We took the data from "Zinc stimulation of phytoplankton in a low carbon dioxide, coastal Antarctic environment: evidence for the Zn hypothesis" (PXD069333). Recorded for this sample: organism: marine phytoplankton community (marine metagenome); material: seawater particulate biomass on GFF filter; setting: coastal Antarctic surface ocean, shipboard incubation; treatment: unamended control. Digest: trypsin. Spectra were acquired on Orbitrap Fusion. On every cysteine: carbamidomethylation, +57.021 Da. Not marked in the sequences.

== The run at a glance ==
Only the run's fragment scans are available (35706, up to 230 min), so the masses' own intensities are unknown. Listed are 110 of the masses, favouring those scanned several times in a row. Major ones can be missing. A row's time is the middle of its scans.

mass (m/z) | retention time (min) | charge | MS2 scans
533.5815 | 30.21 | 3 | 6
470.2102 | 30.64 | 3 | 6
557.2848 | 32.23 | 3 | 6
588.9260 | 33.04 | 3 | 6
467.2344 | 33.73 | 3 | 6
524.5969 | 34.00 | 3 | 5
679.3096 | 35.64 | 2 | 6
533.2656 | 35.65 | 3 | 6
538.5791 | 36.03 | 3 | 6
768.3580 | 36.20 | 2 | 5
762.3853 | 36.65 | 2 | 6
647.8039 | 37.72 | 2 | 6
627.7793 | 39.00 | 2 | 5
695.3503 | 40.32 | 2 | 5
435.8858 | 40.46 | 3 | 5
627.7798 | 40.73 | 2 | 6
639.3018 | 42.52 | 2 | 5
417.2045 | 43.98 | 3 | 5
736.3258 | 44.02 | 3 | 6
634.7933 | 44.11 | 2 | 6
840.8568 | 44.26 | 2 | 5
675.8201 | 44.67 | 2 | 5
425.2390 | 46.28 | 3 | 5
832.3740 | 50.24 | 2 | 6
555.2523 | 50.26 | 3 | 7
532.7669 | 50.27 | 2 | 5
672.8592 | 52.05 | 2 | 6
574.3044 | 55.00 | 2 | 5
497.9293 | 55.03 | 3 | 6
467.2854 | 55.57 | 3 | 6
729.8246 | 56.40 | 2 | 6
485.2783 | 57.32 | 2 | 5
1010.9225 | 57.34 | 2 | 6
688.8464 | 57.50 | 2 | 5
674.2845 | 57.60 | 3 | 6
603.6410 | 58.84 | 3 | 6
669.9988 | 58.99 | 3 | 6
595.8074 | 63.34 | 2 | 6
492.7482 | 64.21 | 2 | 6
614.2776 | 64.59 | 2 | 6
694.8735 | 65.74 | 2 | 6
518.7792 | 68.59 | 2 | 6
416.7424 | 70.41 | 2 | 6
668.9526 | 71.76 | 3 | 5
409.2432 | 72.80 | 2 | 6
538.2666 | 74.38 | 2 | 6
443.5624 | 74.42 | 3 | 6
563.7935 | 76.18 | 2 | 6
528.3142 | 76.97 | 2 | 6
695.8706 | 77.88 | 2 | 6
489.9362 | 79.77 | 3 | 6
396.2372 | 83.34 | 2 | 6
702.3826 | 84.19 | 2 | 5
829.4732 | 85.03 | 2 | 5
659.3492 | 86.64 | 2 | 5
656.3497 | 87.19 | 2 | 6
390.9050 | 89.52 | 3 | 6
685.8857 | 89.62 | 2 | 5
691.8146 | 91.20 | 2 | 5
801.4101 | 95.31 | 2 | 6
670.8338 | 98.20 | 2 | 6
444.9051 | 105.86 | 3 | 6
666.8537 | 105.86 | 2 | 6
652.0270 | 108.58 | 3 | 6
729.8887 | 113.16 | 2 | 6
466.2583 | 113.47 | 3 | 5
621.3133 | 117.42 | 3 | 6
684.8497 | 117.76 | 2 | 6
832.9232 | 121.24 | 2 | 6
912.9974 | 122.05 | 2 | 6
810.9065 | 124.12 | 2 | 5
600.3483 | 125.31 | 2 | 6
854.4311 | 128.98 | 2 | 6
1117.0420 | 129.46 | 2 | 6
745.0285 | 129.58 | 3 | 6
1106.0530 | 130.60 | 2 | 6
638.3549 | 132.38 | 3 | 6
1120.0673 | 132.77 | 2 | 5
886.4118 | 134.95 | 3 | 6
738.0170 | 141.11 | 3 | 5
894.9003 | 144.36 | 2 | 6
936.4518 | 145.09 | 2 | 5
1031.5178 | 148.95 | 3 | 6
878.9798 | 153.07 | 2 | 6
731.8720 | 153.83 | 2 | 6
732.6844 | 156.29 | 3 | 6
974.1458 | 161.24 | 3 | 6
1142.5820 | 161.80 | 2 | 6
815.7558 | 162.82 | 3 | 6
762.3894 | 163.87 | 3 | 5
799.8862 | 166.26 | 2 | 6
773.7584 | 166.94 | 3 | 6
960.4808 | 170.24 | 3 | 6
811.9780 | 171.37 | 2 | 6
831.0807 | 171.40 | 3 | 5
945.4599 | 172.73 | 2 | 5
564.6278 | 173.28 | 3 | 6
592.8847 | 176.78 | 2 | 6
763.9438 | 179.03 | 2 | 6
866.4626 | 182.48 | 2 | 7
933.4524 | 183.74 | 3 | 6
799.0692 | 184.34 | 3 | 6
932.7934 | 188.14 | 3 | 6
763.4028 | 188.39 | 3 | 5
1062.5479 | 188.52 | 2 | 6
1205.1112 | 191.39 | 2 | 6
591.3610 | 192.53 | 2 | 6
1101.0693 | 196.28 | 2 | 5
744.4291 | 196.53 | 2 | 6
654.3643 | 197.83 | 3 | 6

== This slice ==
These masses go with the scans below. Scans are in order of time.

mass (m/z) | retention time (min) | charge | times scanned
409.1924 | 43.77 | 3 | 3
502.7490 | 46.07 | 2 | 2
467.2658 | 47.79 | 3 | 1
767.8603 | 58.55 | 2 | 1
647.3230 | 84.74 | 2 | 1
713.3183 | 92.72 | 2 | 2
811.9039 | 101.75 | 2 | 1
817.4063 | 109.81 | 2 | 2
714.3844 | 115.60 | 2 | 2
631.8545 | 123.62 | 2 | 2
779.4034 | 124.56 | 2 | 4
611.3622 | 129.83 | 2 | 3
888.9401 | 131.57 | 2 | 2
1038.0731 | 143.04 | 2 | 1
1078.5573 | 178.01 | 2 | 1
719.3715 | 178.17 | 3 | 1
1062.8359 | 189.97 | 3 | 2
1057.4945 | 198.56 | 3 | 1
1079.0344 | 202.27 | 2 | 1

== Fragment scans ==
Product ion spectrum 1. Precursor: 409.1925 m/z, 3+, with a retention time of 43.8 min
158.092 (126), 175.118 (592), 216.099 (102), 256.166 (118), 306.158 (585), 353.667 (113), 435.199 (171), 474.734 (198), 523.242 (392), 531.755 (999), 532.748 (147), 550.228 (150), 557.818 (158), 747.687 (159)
Marked peaks:
mz,ion
158.092,y_1-NH3+
175.118,y_1+
306.158,y_2+
353.667,y_5++
435.199,y_3+
474.734,y_7++
523.242,y_8-NH3++
531.755,y_8++
550.228,y_4+
Plausible peptides:
1. YNEIRDEMR	0.99

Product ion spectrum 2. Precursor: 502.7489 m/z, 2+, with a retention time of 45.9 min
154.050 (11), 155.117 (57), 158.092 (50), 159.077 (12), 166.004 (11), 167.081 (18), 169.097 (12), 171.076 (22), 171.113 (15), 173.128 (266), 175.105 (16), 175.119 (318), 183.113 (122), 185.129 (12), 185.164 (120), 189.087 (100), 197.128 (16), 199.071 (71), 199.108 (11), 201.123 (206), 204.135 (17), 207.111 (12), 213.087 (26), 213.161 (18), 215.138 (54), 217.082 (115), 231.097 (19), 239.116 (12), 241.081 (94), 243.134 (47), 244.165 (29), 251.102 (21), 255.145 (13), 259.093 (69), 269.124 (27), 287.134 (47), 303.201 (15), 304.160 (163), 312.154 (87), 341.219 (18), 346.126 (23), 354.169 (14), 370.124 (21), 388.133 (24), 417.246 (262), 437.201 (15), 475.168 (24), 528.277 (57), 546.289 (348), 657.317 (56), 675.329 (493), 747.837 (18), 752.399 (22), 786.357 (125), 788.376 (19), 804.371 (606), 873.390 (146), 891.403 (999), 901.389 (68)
Marked peaks: none made
Plausible peptides: no reliable match

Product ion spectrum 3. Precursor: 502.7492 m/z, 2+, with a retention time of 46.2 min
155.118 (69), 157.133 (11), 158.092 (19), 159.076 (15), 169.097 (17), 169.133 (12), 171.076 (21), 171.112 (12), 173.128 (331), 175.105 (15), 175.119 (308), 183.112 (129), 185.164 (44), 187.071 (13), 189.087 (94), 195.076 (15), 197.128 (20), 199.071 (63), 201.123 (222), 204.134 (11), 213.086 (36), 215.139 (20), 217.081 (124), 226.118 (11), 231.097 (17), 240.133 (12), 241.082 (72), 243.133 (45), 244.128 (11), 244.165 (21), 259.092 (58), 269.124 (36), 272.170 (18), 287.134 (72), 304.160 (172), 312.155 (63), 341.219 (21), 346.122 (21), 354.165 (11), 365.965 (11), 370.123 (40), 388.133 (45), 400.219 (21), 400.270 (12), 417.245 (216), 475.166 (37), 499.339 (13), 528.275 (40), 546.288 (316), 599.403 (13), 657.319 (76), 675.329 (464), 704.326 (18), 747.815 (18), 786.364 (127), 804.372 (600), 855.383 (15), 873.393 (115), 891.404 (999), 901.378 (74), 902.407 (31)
Marked peaks: none made
Plausible peptides: no peptide assigned

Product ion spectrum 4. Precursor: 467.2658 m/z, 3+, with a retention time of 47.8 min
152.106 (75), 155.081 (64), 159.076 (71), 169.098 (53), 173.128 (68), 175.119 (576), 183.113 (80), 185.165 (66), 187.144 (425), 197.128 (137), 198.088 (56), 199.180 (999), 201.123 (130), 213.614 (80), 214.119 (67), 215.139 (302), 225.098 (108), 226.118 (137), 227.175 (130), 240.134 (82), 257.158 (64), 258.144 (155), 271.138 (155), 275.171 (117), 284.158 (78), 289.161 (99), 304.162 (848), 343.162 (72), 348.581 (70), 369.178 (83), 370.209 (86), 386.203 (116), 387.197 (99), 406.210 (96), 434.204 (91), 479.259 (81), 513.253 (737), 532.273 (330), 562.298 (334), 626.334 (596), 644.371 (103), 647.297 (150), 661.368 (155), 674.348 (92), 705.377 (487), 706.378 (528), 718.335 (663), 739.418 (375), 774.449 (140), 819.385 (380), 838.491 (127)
Marked peaks:
mz,ion
175.119,y_1+
213.614,y_3++
214.119,int(GGV)
271.138,int(GGGV)
289.161,y_2+
370.209,y_6++
406.210,b_4+
513.253,y_4+
562.298,b_6+
626.334,y_5+
661.368,b_7+
739.418,y_6+
774.449,b_8+
838.491,y_7+
Plausible peptides:
1. KYGGGVVLISHNR	0.99

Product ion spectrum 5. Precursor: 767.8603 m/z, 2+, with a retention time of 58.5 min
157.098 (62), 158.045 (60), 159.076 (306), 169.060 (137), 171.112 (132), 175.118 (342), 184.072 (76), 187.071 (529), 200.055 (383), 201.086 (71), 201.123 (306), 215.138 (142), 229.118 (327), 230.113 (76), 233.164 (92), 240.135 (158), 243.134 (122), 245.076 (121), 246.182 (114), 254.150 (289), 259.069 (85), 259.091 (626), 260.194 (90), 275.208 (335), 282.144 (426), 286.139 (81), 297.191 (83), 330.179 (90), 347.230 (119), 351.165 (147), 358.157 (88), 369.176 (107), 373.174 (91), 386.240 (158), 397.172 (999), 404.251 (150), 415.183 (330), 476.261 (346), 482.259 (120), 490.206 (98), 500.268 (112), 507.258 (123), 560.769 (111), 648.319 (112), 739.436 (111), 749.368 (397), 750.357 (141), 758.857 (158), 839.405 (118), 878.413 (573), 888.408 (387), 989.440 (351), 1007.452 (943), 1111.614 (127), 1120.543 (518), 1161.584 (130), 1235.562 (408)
Marked peaks: none made
Plausible peptides: no confident match

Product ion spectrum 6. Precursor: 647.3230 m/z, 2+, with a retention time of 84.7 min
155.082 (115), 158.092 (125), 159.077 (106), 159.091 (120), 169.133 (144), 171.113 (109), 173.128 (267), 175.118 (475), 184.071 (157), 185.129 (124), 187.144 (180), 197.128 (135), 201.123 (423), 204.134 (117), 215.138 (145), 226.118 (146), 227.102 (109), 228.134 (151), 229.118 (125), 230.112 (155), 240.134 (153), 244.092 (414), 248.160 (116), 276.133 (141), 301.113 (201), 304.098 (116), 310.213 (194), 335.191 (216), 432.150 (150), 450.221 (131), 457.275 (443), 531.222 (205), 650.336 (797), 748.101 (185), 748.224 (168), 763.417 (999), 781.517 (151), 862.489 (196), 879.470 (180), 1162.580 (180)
Marked peaks:
mz,ion
248.160,y_2+
301.113,int(GDQ)
304.098,b_3+
335.191,y_3+
432.150,b_4+
450.221,y_4+
531.222,b_5+
650.336,y_6+
763.417,y_7+
862.489,y_8+
1162.580,y_11+
Plausible peptides:
1. MGDQVLSIDSTK	0.99

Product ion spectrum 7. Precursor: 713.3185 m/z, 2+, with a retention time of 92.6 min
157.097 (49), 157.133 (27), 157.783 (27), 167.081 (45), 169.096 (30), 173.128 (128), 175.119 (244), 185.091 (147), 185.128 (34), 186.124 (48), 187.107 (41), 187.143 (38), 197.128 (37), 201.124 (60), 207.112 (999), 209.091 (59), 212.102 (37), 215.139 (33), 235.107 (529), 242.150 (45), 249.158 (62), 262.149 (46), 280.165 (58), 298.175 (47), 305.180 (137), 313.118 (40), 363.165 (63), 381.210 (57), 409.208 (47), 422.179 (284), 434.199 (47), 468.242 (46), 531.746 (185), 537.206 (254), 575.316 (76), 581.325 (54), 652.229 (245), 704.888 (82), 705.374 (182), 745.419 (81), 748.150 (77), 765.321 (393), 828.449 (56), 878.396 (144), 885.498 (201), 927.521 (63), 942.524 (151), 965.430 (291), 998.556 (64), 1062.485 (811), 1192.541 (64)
Marked peaks:
mz,ion
157.097,int(PS-CO)
167.081,int(PS-H2O)
173.128,int(SL-CO)
175.119,y_1+
185.091,int(PS)
201.124,int(SL)
207.112,a_2+
235.107,b_2+
280.165,int(PSL-H2O)
298.175,int(PSL)
422.179,y_3+
531.746,y_9++
537.206,y_4+
652.229,y_5+
765.321,y_6+
878.396,y_7+
965.430,y_8+
1062.485,y_9+
Plausible peptides:
1. AYEPSLLDDSCR	0.99

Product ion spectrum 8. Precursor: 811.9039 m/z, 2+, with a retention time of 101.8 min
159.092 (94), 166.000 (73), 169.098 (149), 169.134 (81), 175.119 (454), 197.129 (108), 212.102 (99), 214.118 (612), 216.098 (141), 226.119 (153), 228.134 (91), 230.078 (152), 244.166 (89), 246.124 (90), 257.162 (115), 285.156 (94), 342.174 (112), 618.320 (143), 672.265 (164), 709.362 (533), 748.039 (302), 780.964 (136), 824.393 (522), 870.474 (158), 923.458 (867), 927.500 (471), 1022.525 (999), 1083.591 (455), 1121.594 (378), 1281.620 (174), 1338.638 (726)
Marked peaks:
mz,ion
175.119,y_1+
214.118,b_3+
230.078,int(DN)
257.162,a_4+
285.156,b_4+
342.174,b_5+
709.362,y_6+
824.393,y_7+
923.458,y_8+
1022.525,y_9+
1121.594,y_10+
1281.620,y_11+
1338.638,y_12+
Plausible peptides:
1. AAAAGCVVVDNSSVFR	0.99

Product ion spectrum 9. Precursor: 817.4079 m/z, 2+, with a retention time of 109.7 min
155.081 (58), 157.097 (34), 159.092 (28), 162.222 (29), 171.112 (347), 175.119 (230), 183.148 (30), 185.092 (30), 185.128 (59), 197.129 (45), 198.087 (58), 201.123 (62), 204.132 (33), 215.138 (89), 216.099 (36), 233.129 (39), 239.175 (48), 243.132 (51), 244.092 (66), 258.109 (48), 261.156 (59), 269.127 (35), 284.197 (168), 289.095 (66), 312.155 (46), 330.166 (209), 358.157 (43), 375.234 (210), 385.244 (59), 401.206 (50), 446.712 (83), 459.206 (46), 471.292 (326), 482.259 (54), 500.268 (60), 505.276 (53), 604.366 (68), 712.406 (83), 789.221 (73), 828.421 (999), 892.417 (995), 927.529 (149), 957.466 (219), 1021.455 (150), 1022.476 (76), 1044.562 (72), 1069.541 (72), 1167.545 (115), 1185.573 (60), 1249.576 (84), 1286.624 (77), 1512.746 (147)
Marked peaks:
mz,ion
171.112,b_2+
175.119,y_1+
284.197,b_3+
312.155,int(LTD-H2O)
330.166,int(LTD)
358.157,int(DLE)
385.244,b_4+
446.712,y_8++
459.206,int(TDLE)
482.259,b_5-H2O+
500.268,b_5+
892.417,y_8+
1021.455,y_9+
1249.576,y_11+
Plausible peptides:
1. AVLTDLEPGTM[+31.9898]DAIR	0.85

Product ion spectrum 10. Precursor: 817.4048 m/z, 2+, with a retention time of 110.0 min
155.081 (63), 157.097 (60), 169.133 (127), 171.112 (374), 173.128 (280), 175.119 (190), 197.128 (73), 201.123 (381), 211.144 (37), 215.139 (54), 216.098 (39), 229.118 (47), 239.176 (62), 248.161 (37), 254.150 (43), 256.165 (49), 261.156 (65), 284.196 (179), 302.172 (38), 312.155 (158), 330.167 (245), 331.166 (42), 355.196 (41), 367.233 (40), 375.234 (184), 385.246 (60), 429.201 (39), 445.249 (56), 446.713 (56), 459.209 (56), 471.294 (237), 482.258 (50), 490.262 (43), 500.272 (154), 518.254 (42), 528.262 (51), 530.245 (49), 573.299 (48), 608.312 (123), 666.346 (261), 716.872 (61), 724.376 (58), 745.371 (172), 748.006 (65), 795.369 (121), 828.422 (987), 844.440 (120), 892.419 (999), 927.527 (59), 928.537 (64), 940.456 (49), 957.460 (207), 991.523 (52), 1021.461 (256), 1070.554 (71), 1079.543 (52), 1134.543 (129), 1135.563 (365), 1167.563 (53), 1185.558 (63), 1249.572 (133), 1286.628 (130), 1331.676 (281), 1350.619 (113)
Same precursor as scan 9 and at about the same time. The peaks in common include scan 9's b_3+, b_4+, b_5+, y_1+, y_8+, y_8++, y_9+ and y_11+.
Marked peaks:
mz,ion
171.112,b_2+
175.119,y_1+
284.196,b_3+
312.155,int(LTD-H2O)
330.167,int(LTD)
367.233,b_4-H2O+
385.246,b_4+
446.713,y_8++
459.209,int(TDLE)
482.258,b_5-H2O+
500.272,b_5+
795.369,y_7+
892.419,y_8+
1021.461,y_9+
1134.543,y_10+
1249.572,y_11+
1350.619,y_12+
Plausible peptides:
1. AVLTDLEPGTM[+31.9898]DAIR	0.85

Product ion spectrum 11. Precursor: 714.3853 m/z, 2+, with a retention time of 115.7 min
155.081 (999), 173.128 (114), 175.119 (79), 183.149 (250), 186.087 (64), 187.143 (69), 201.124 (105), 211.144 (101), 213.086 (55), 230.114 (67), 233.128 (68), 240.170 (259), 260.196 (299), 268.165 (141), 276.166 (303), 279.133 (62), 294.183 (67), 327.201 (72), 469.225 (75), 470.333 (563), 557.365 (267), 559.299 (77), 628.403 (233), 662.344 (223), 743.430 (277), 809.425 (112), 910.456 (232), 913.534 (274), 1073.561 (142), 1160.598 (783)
Marked peaks:
mz,ion
155.081,b_2+
173.128,int(IS-CO)
183.149,int(PI-CO)
201.124,int(IS)
211.144,int(PI)
240.170,a_3+
260.196,y_2+
268.165,b_3+
470.333,y_4+
557.365,y_5+
628.403,y_6+
743.430,y_7+
913.534,y_9+
1073.561,y_10+
1160.598,y_11+
Plausible peptides:
1. GPISCGIDASPILK	0.99

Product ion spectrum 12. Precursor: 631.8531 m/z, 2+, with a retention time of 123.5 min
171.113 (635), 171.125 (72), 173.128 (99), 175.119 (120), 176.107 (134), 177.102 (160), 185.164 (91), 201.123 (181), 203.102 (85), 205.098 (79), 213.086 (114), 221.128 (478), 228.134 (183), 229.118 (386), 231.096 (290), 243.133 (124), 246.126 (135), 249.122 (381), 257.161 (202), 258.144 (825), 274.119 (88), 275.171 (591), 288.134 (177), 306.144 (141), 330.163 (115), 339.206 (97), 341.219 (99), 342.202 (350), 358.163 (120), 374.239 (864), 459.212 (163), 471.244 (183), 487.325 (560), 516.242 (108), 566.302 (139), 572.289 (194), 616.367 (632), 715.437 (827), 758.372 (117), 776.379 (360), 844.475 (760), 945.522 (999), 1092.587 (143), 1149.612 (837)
Marked peaks:
mz,ion
171.113,b_2+
177.102,int(GF-CO)
201.123,int(VE-CO)
203.102,int(SE[+14.0157]-CO)
205.098,int(GF)
213.086,int(SE[+14.0157]-H2O)
228.134,int(VQ)
229.118,int(VE)
231.096,int(SE[+14.0157])
243.133,int(E[+14.0157]V)
257.161,y_2-H2O+
258.144,y_2-NH3+
275.171,y_2+
330.163,int(SE[+14.0157]V)
341.219,int(LVQ)
342.202,int(VEL)
374.239,y_3+
459.212,int(SE[+14.0157]VE)
487.325,y_4+
566.302,y_10-H2O++
616.367,y_5+
715.437,y_6+
758.372,b_7-H2O+
776.379,b_7+
945.522,y_8+
1092.587,y_9+
1149.612,y_10+
Plausible peptides:
1. IGFSE[+14.0157]VELVQK	0.40

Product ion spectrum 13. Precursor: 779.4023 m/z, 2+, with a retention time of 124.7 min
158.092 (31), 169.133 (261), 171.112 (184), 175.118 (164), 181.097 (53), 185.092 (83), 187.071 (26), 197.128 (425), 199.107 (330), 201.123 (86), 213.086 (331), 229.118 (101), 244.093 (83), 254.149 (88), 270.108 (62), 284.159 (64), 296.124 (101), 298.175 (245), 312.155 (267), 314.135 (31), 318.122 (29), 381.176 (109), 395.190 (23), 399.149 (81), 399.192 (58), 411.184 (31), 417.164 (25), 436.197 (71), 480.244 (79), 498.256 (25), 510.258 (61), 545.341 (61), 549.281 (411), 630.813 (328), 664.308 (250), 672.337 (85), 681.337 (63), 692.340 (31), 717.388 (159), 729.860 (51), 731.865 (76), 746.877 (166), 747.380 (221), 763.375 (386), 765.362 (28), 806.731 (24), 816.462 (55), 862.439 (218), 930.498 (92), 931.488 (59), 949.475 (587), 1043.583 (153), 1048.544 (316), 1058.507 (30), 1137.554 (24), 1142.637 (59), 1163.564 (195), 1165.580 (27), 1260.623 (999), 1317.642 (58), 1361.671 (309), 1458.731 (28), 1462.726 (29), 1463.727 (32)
Marked peaks:
mz,ion
158.092,y_1-NH3+
169.133,a_2+
171.112,int(PT-CO)
175.118,y_1+
181.097,int(PT-H2O)
185.092,int(PD-CO)
197.128,b_2+
199.107,int(PT)
201.123,int(DL-CO)
213.086,int(PD)
229.118,int(DL)
296.124,int(TPD-H2O)
298.175,b_3+
312.155,int(PDV)
314.135,int(TPD)
318.122,y_2-NH3+
411.184,int(PTPD)
436.197,y_3+
498.256,int(PDVSV)
510.258,b_5+
549.281,y_4+
630.813,y_11++
664.308,y_5+
672.337,y_12-H2O++
681.337,y_12++
729.860,y_13++
763.375,y_6+
862.439,y_7+
949.475,y_8+
1048.544,y_9+
1163.564,y_10+
1260.623,y_11+
1361.671,y_12+
1458.731,y_13+
Plausible peptides:
1. VPTPDVSVVDLTCR	0.99

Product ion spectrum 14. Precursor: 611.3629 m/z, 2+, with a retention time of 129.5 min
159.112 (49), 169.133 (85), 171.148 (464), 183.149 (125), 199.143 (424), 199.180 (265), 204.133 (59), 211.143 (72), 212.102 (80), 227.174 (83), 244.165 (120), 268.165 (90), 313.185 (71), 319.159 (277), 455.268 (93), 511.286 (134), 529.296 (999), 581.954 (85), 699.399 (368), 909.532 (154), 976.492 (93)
Marked peaks:
mz,ion
171.148,a_2+
183.149,int(PL-CO)
199.143,b_2+
204.133,y_2+
211.143,int(PL)
212.102,int(NP)
268.165,int(AVP)
313.185,b_3+
319.159,y_3+
455.268,y_9++
511.286,y_5-H2O+
529.296,y_5+
699.399,y_7+
909.532,y_9+
Plausible peptides:
1. VVNPLAVPIDGK	0.99

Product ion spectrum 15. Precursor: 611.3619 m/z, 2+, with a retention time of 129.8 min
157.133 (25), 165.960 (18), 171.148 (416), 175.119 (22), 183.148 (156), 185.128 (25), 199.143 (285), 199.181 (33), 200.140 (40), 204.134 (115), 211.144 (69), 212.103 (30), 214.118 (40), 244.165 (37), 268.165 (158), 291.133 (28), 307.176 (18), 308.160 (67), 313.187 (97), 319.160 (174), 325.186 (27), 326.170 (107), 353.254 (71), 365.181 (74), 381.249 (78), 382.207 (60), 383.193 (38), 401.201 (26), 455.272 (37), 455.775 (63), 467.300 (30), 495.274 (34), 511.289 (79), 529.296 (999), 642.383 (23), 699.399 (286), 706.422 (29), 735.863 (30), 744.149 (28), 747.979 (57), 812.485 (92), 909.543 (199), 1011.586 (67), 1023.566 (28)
Same precursor as scan 14 and at about the same time. The peaks in common include scan 14's b_2+, b_3+, y_2+, y_3+, y_5+, y_7+, y_9+ and y_9++.
Marked peaks:
mz,ion
157.133,int(LA-CO)
171.148,a_2+
183.148,int(PL-CO)
185.128,int(LA)
199.143,b_2+
204.134,y_2+
211.144,int(PL)
212.103,int(NP)
214.118,int(VN)
268.165,int(AVP)
313.187,b_3+
319.160,y_3+
325.186,int(NPL)
326.170,int(PID)
381.249,int(PLAV)
383.193,int(PIDG)
455.272,y_9++
511.289,y_5-H2O+
529.296,y_5+
699.399,y_7+
812.485,y_8+
909.543,y_9+
Plausible peptides:
1. VVNPLAVPIDGK	0.99

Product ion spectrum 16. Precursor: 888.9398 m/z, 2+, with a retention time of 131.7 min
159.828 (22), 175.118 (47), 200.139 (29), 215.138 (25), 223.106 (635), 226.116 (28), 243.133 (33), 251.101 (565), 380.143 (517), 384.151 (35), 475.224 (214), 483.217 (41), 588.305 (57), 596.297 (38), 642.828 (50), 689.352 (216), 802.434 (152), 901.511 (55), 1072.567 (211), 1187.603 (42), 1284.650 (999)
Marked peaks:
mz,ion
175.118,y_1+
215.138,int(IT)
223.106,a_2+
243.133,int(EL)
251.101,b_2+
380.143,b_3+
384.151,int(PDGN)
475.224,y_4+
483.217,int(PDGNV)
588.305,y_5+
596.297,int(PDGNVI)
642.828,y_12++
689.352,y_6+
802.434,y_7+
901.511,y_8+
1072.567,y_10+
1187.603,y_11+
1284.650,y_12+
Plausible peptides:
1. SYELPDGNVITIGNER	0.99

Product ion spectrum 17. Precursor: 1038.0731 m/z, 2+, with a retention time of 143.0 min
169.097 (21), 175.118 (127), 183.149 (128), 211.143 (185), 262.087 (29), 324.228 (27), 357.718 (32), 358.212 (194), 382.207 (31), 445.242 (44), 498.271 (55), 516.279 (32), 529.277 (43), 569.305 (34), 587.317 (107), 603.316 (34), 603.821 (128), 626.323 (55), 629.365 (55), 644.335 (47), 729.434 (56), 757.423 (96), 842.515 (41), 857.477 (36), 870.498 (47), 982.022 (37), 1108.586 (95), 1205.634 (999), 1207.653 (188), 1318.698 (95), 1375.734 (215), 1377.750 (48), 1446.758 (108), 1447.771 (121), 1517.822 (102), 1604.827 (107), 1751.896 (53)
Marked peaks:
mz,ion
175.118,y_1+
183.149,a_2+
211.143,b_2+
324.228,b_3+
358.212,int(PLF)
445.242,int(PLFS)
516.279,int(PLFSA)
587.317,int(PLFSAA)
603.316,y_11++
629.365,b_6+
757.423,b_8+
857.477,y_8+
870.498,b_9+
1108.586,y_10+
1205.634,y_11+
1318.698,y_12+
1375.734,y_13+
1446.758,y_14+
1447.771,y_14+ isotope
1517.822,b_15+
1604.827,y_16+
1751.896,y_17+
Plausible peptides:
1. IPLFSAAGLPHNEIGAQIAR	0.85

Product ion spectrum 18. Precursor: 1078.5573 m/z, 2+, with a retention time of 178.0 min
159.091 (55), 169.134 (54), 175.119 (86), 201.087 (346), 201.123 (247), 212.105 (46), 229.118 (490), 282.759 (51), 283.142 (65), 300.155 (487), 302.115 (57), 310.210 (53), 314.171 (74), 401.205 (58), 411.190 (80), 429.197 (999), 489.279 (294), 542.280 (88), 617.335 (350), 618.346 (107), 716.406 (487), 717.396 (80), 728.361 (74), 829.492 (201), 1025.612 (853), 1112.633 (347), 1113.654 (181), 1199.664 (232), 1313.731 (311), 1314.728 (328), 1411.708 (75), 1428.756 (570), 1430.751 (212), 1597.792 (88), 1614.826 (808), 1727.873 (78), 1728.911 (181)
Marked peaks:
mz,ion
159.091,W immonium
175.119,y_1+
201.087,int(AE)
201.123,a_2+
229.118,b_2+
300.155,b_3+
302.115,int(WD)
310.210,int(PVI)
314.171,int(LAE)
401.205,a_4+
411.190,b_4-H2O+
429.197,b_4+
489.279,y_5+
542.280,b_5+
617.335,y_6+
716.406,y_7+
728.361,b_6+
829.492,y_8+
1025.612,y_10+
1112.633,y_11+
1199.664,y_12+
1313.731,y_13+
1314.728,y_13+ isotope
1411.708,y_14-NH3+
1428.756,y_14+
1597.792,y_15-NH3+
1614.826,y_15+
Plausible peptides:
1. DLAEIWDNSSPVIVQGGSLR	0.99

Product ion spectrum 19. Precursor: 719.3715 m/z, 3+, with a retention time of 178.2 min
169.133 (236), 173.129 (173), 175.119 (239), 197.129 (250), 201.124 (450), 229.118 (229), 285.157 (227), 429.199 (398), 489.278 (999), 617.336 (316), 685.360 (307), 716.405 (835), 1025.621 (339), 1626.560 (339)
The same neutral mass as scan 18, at another charge and at about the same time. Shared peaks include scan 18's b_2+, b_4+, y_1+, y_5+, y_6+ and y_7+.
Marked peaks:
mz,ion
169.133,int(PV-CO)
175.119,y_1+
197.129,int(PV)
201.124,a_2+
229.118,b_2+
285.157,int(VQG)
429.199,b_4+
489.278,y_5+
617.336,y_6+
716.405,y_7+
Plausible peptides:
1. DLAEIWDNSSPVIVQGGSLR	0.90

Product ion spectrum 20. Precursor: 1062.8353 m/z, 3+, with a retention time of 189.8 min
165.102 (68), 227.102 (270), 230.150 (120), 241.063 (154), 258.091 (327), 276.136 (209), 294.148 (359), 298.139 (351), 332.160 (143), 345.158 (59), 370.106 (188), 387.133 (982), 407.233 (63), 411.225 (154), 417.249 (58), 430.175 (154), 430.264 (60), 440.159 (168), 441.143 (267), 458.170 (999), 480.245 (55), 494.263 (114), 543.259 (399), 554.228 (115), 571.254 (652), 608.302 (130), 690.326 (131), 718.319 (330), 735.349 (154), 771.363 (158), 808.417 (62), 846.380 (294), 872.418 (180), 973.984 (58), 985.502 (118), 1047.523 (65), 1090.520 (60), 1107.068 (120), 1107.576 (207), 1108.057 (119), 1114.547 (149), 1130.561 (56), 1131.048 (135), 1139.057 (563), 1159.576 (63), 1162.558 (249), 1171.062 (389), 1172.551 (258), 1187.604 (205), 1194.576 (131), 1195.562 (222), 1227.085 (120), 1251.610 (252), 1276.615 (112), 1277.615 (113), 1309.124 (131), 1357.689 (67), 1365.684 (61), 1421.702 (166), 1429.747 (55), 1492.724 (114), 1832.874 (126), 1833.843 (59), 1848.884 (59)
Marked peaks:
mz,ion
227.102,int(PE)
230.150,y_2-CH4SO+
258.091,b_2+
276.136,y_2-H2O+
294.148,y_2+
298.139,int(PEA)
332.160,int(PSF)
387.133,b_3+
407.233,y_3+
411.225,int(PEAL)
430.175,a_4+
430.264,y_4-CH4SO+
440.159,b_4-H2O+
458.170,b_4+
494.263,y_4+
543.259,a_5+
571.254,b_5+
608.302,y_5+
690.326,a_6+
718.319,b_6+
771.363,y_6+
808.417,y_7-CH4SO+
846.380,b_7+
872.418,y_7+
985.502,y_8+
1114.547,y_9+
1139.057,y_21-CH4SO++
1162.558,y_21-NH3++
1171.062,y_21++
1187.604,y_10-CH4SO+
1251.610,y_10+
1421.702,y_12+
1832.874,y_17-CH4SO+
Plausible peptides:
1. CPEALFQPSFLGM[+15.9949]EAAGIHELTYNSIM[+15.9949]K	0.99

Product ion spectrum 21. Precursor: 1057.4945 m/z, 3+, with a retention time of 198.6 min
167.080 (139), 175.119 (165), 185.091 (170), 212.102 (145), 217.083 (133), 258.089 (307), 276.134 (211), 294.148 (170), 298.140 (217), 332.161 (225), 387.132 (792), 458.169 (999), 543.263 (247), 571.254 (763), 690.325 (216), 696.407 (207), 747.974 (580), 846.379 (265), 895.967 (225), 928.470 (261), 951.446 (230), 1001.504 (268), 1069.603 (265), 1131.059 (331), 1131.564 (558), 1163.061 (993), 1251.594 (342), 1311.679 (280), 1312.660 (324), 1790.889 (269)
Against scan 20, the neutral mass is about 16.02 Da lighter. The peaks in common include that scan's b_2+, b_3+, b_4+, b_5+, b_7+, y_2+ and y_10+. Shifted by that mass, divided by the ion's charge: that scan's y_21++ to 1163.061.
Marked peaks:
mz,ion
167.080,int(PS-H2O)
185.091,int(PS)
258.089,b_2+
276.134,int(FQ)
294.148,y_2+
298.140,int(PEA)
332.161,int(PSF)
387.132,b_3+
458.169,b_4+
571.254,b_5+
846.379,b_7+
1131.059,y_21-CH4SO++
1131.564,y_21-CH4SO++ isotope
1163.061,y_21++
1251.594,y_10+
Plausible peptides:
1. CPEALFQPSFLGMEAAGIHELTYNSIM[+15.9949]K	0.90

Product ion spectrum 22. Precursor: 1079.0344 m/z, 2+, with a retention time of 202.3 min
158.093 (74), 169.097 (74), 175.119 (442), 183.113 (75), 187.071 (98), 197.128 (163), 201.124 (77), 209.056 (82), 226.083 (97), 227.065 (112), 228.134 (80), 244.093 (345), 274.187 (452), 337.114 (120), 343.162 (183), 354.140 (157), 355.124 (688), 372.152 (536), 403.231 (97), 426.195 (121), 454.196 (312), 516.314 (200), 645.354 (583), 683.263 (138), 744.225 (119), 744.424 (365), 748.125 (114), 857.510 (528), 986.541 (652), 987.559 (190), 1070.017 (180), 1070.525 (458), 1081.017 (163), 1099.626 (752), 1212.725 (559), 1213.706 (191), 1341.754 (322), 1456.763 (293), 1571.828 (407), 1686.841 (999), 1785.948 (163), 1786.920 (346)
Marked peaks:
mz,ion
158.093,y_1-NH3+
175.119,y_1+
226.083,b_2-H2O+
227.065,b_2-NH3+
228.134,int(QV)
244.093,b_2+
274.187,y_2+
343.162,int(DQV)
354.140,b_3-H2O+
355.124,b_3-NH3+
372.152,b_3+
403.231,y_3+
454.196,b_4-NH3+
516.314,y_4+
645.354,y_5+
683.263,b_6-H2O+
744.424,y_6+
857.510,y_7+
986.541,y_8+
1070.017,parent-H2O++
1070.525,parent-NH3++
1099.626,y_9+
1212.725,y_10+
1341.754,y_11+
1456.763,y_12+
1571.828,y_13+
1686.841,y_14+
Plausible peptides:
1. QDQVDDDELLELVELEVR	0.99

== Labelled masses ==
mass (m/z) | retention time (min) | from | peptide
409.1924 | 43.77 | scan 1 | YNEIRDEMR
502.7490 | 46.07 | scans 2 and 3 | unknown
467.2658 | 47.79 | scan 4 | KYGGGVVLISHNR
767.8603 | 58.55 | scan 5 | unknown
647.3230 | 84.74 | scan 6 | MGDQVLSIDSTK
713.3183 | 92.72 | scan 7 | AYEPSLLDDSCR
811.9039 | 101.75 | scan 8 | AAAAGCVVVDNSSVFR
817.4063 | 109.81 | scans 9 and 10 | AVLTDLEPGTM[+31.9898]DAIR
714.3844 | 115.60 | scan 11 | GPISCGIDASPILK
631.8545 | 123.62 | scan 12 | IGFSE[+14.0157]VELVQK (only a guess)
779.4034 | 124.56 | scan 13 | VPTPDVSVVDLTCR
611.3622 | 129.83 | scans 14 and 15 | VVNPLAVPIDGK
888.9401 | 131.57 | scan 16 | SYELPDGNVITIGNER
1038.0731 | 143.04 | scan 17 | IPLFSAAGLPHNEIGAQIAR
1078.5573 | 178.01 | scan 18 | DLAEIWDNSSPVIVQGGSLR
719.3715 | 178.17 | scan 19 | DLAEIWDNSSPVIVQGGSLR
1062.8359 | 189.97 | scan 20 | CPEALFQPSFLGM[+15.9949]EAAGIHELTYNSIM[+15.9949]K
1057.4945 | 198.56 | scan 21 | CPEALFQPSFLGMEAAGIHELTYNSIM[+15.9949]K
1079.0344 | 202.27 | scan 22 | QDQVDDDELLELVELEVR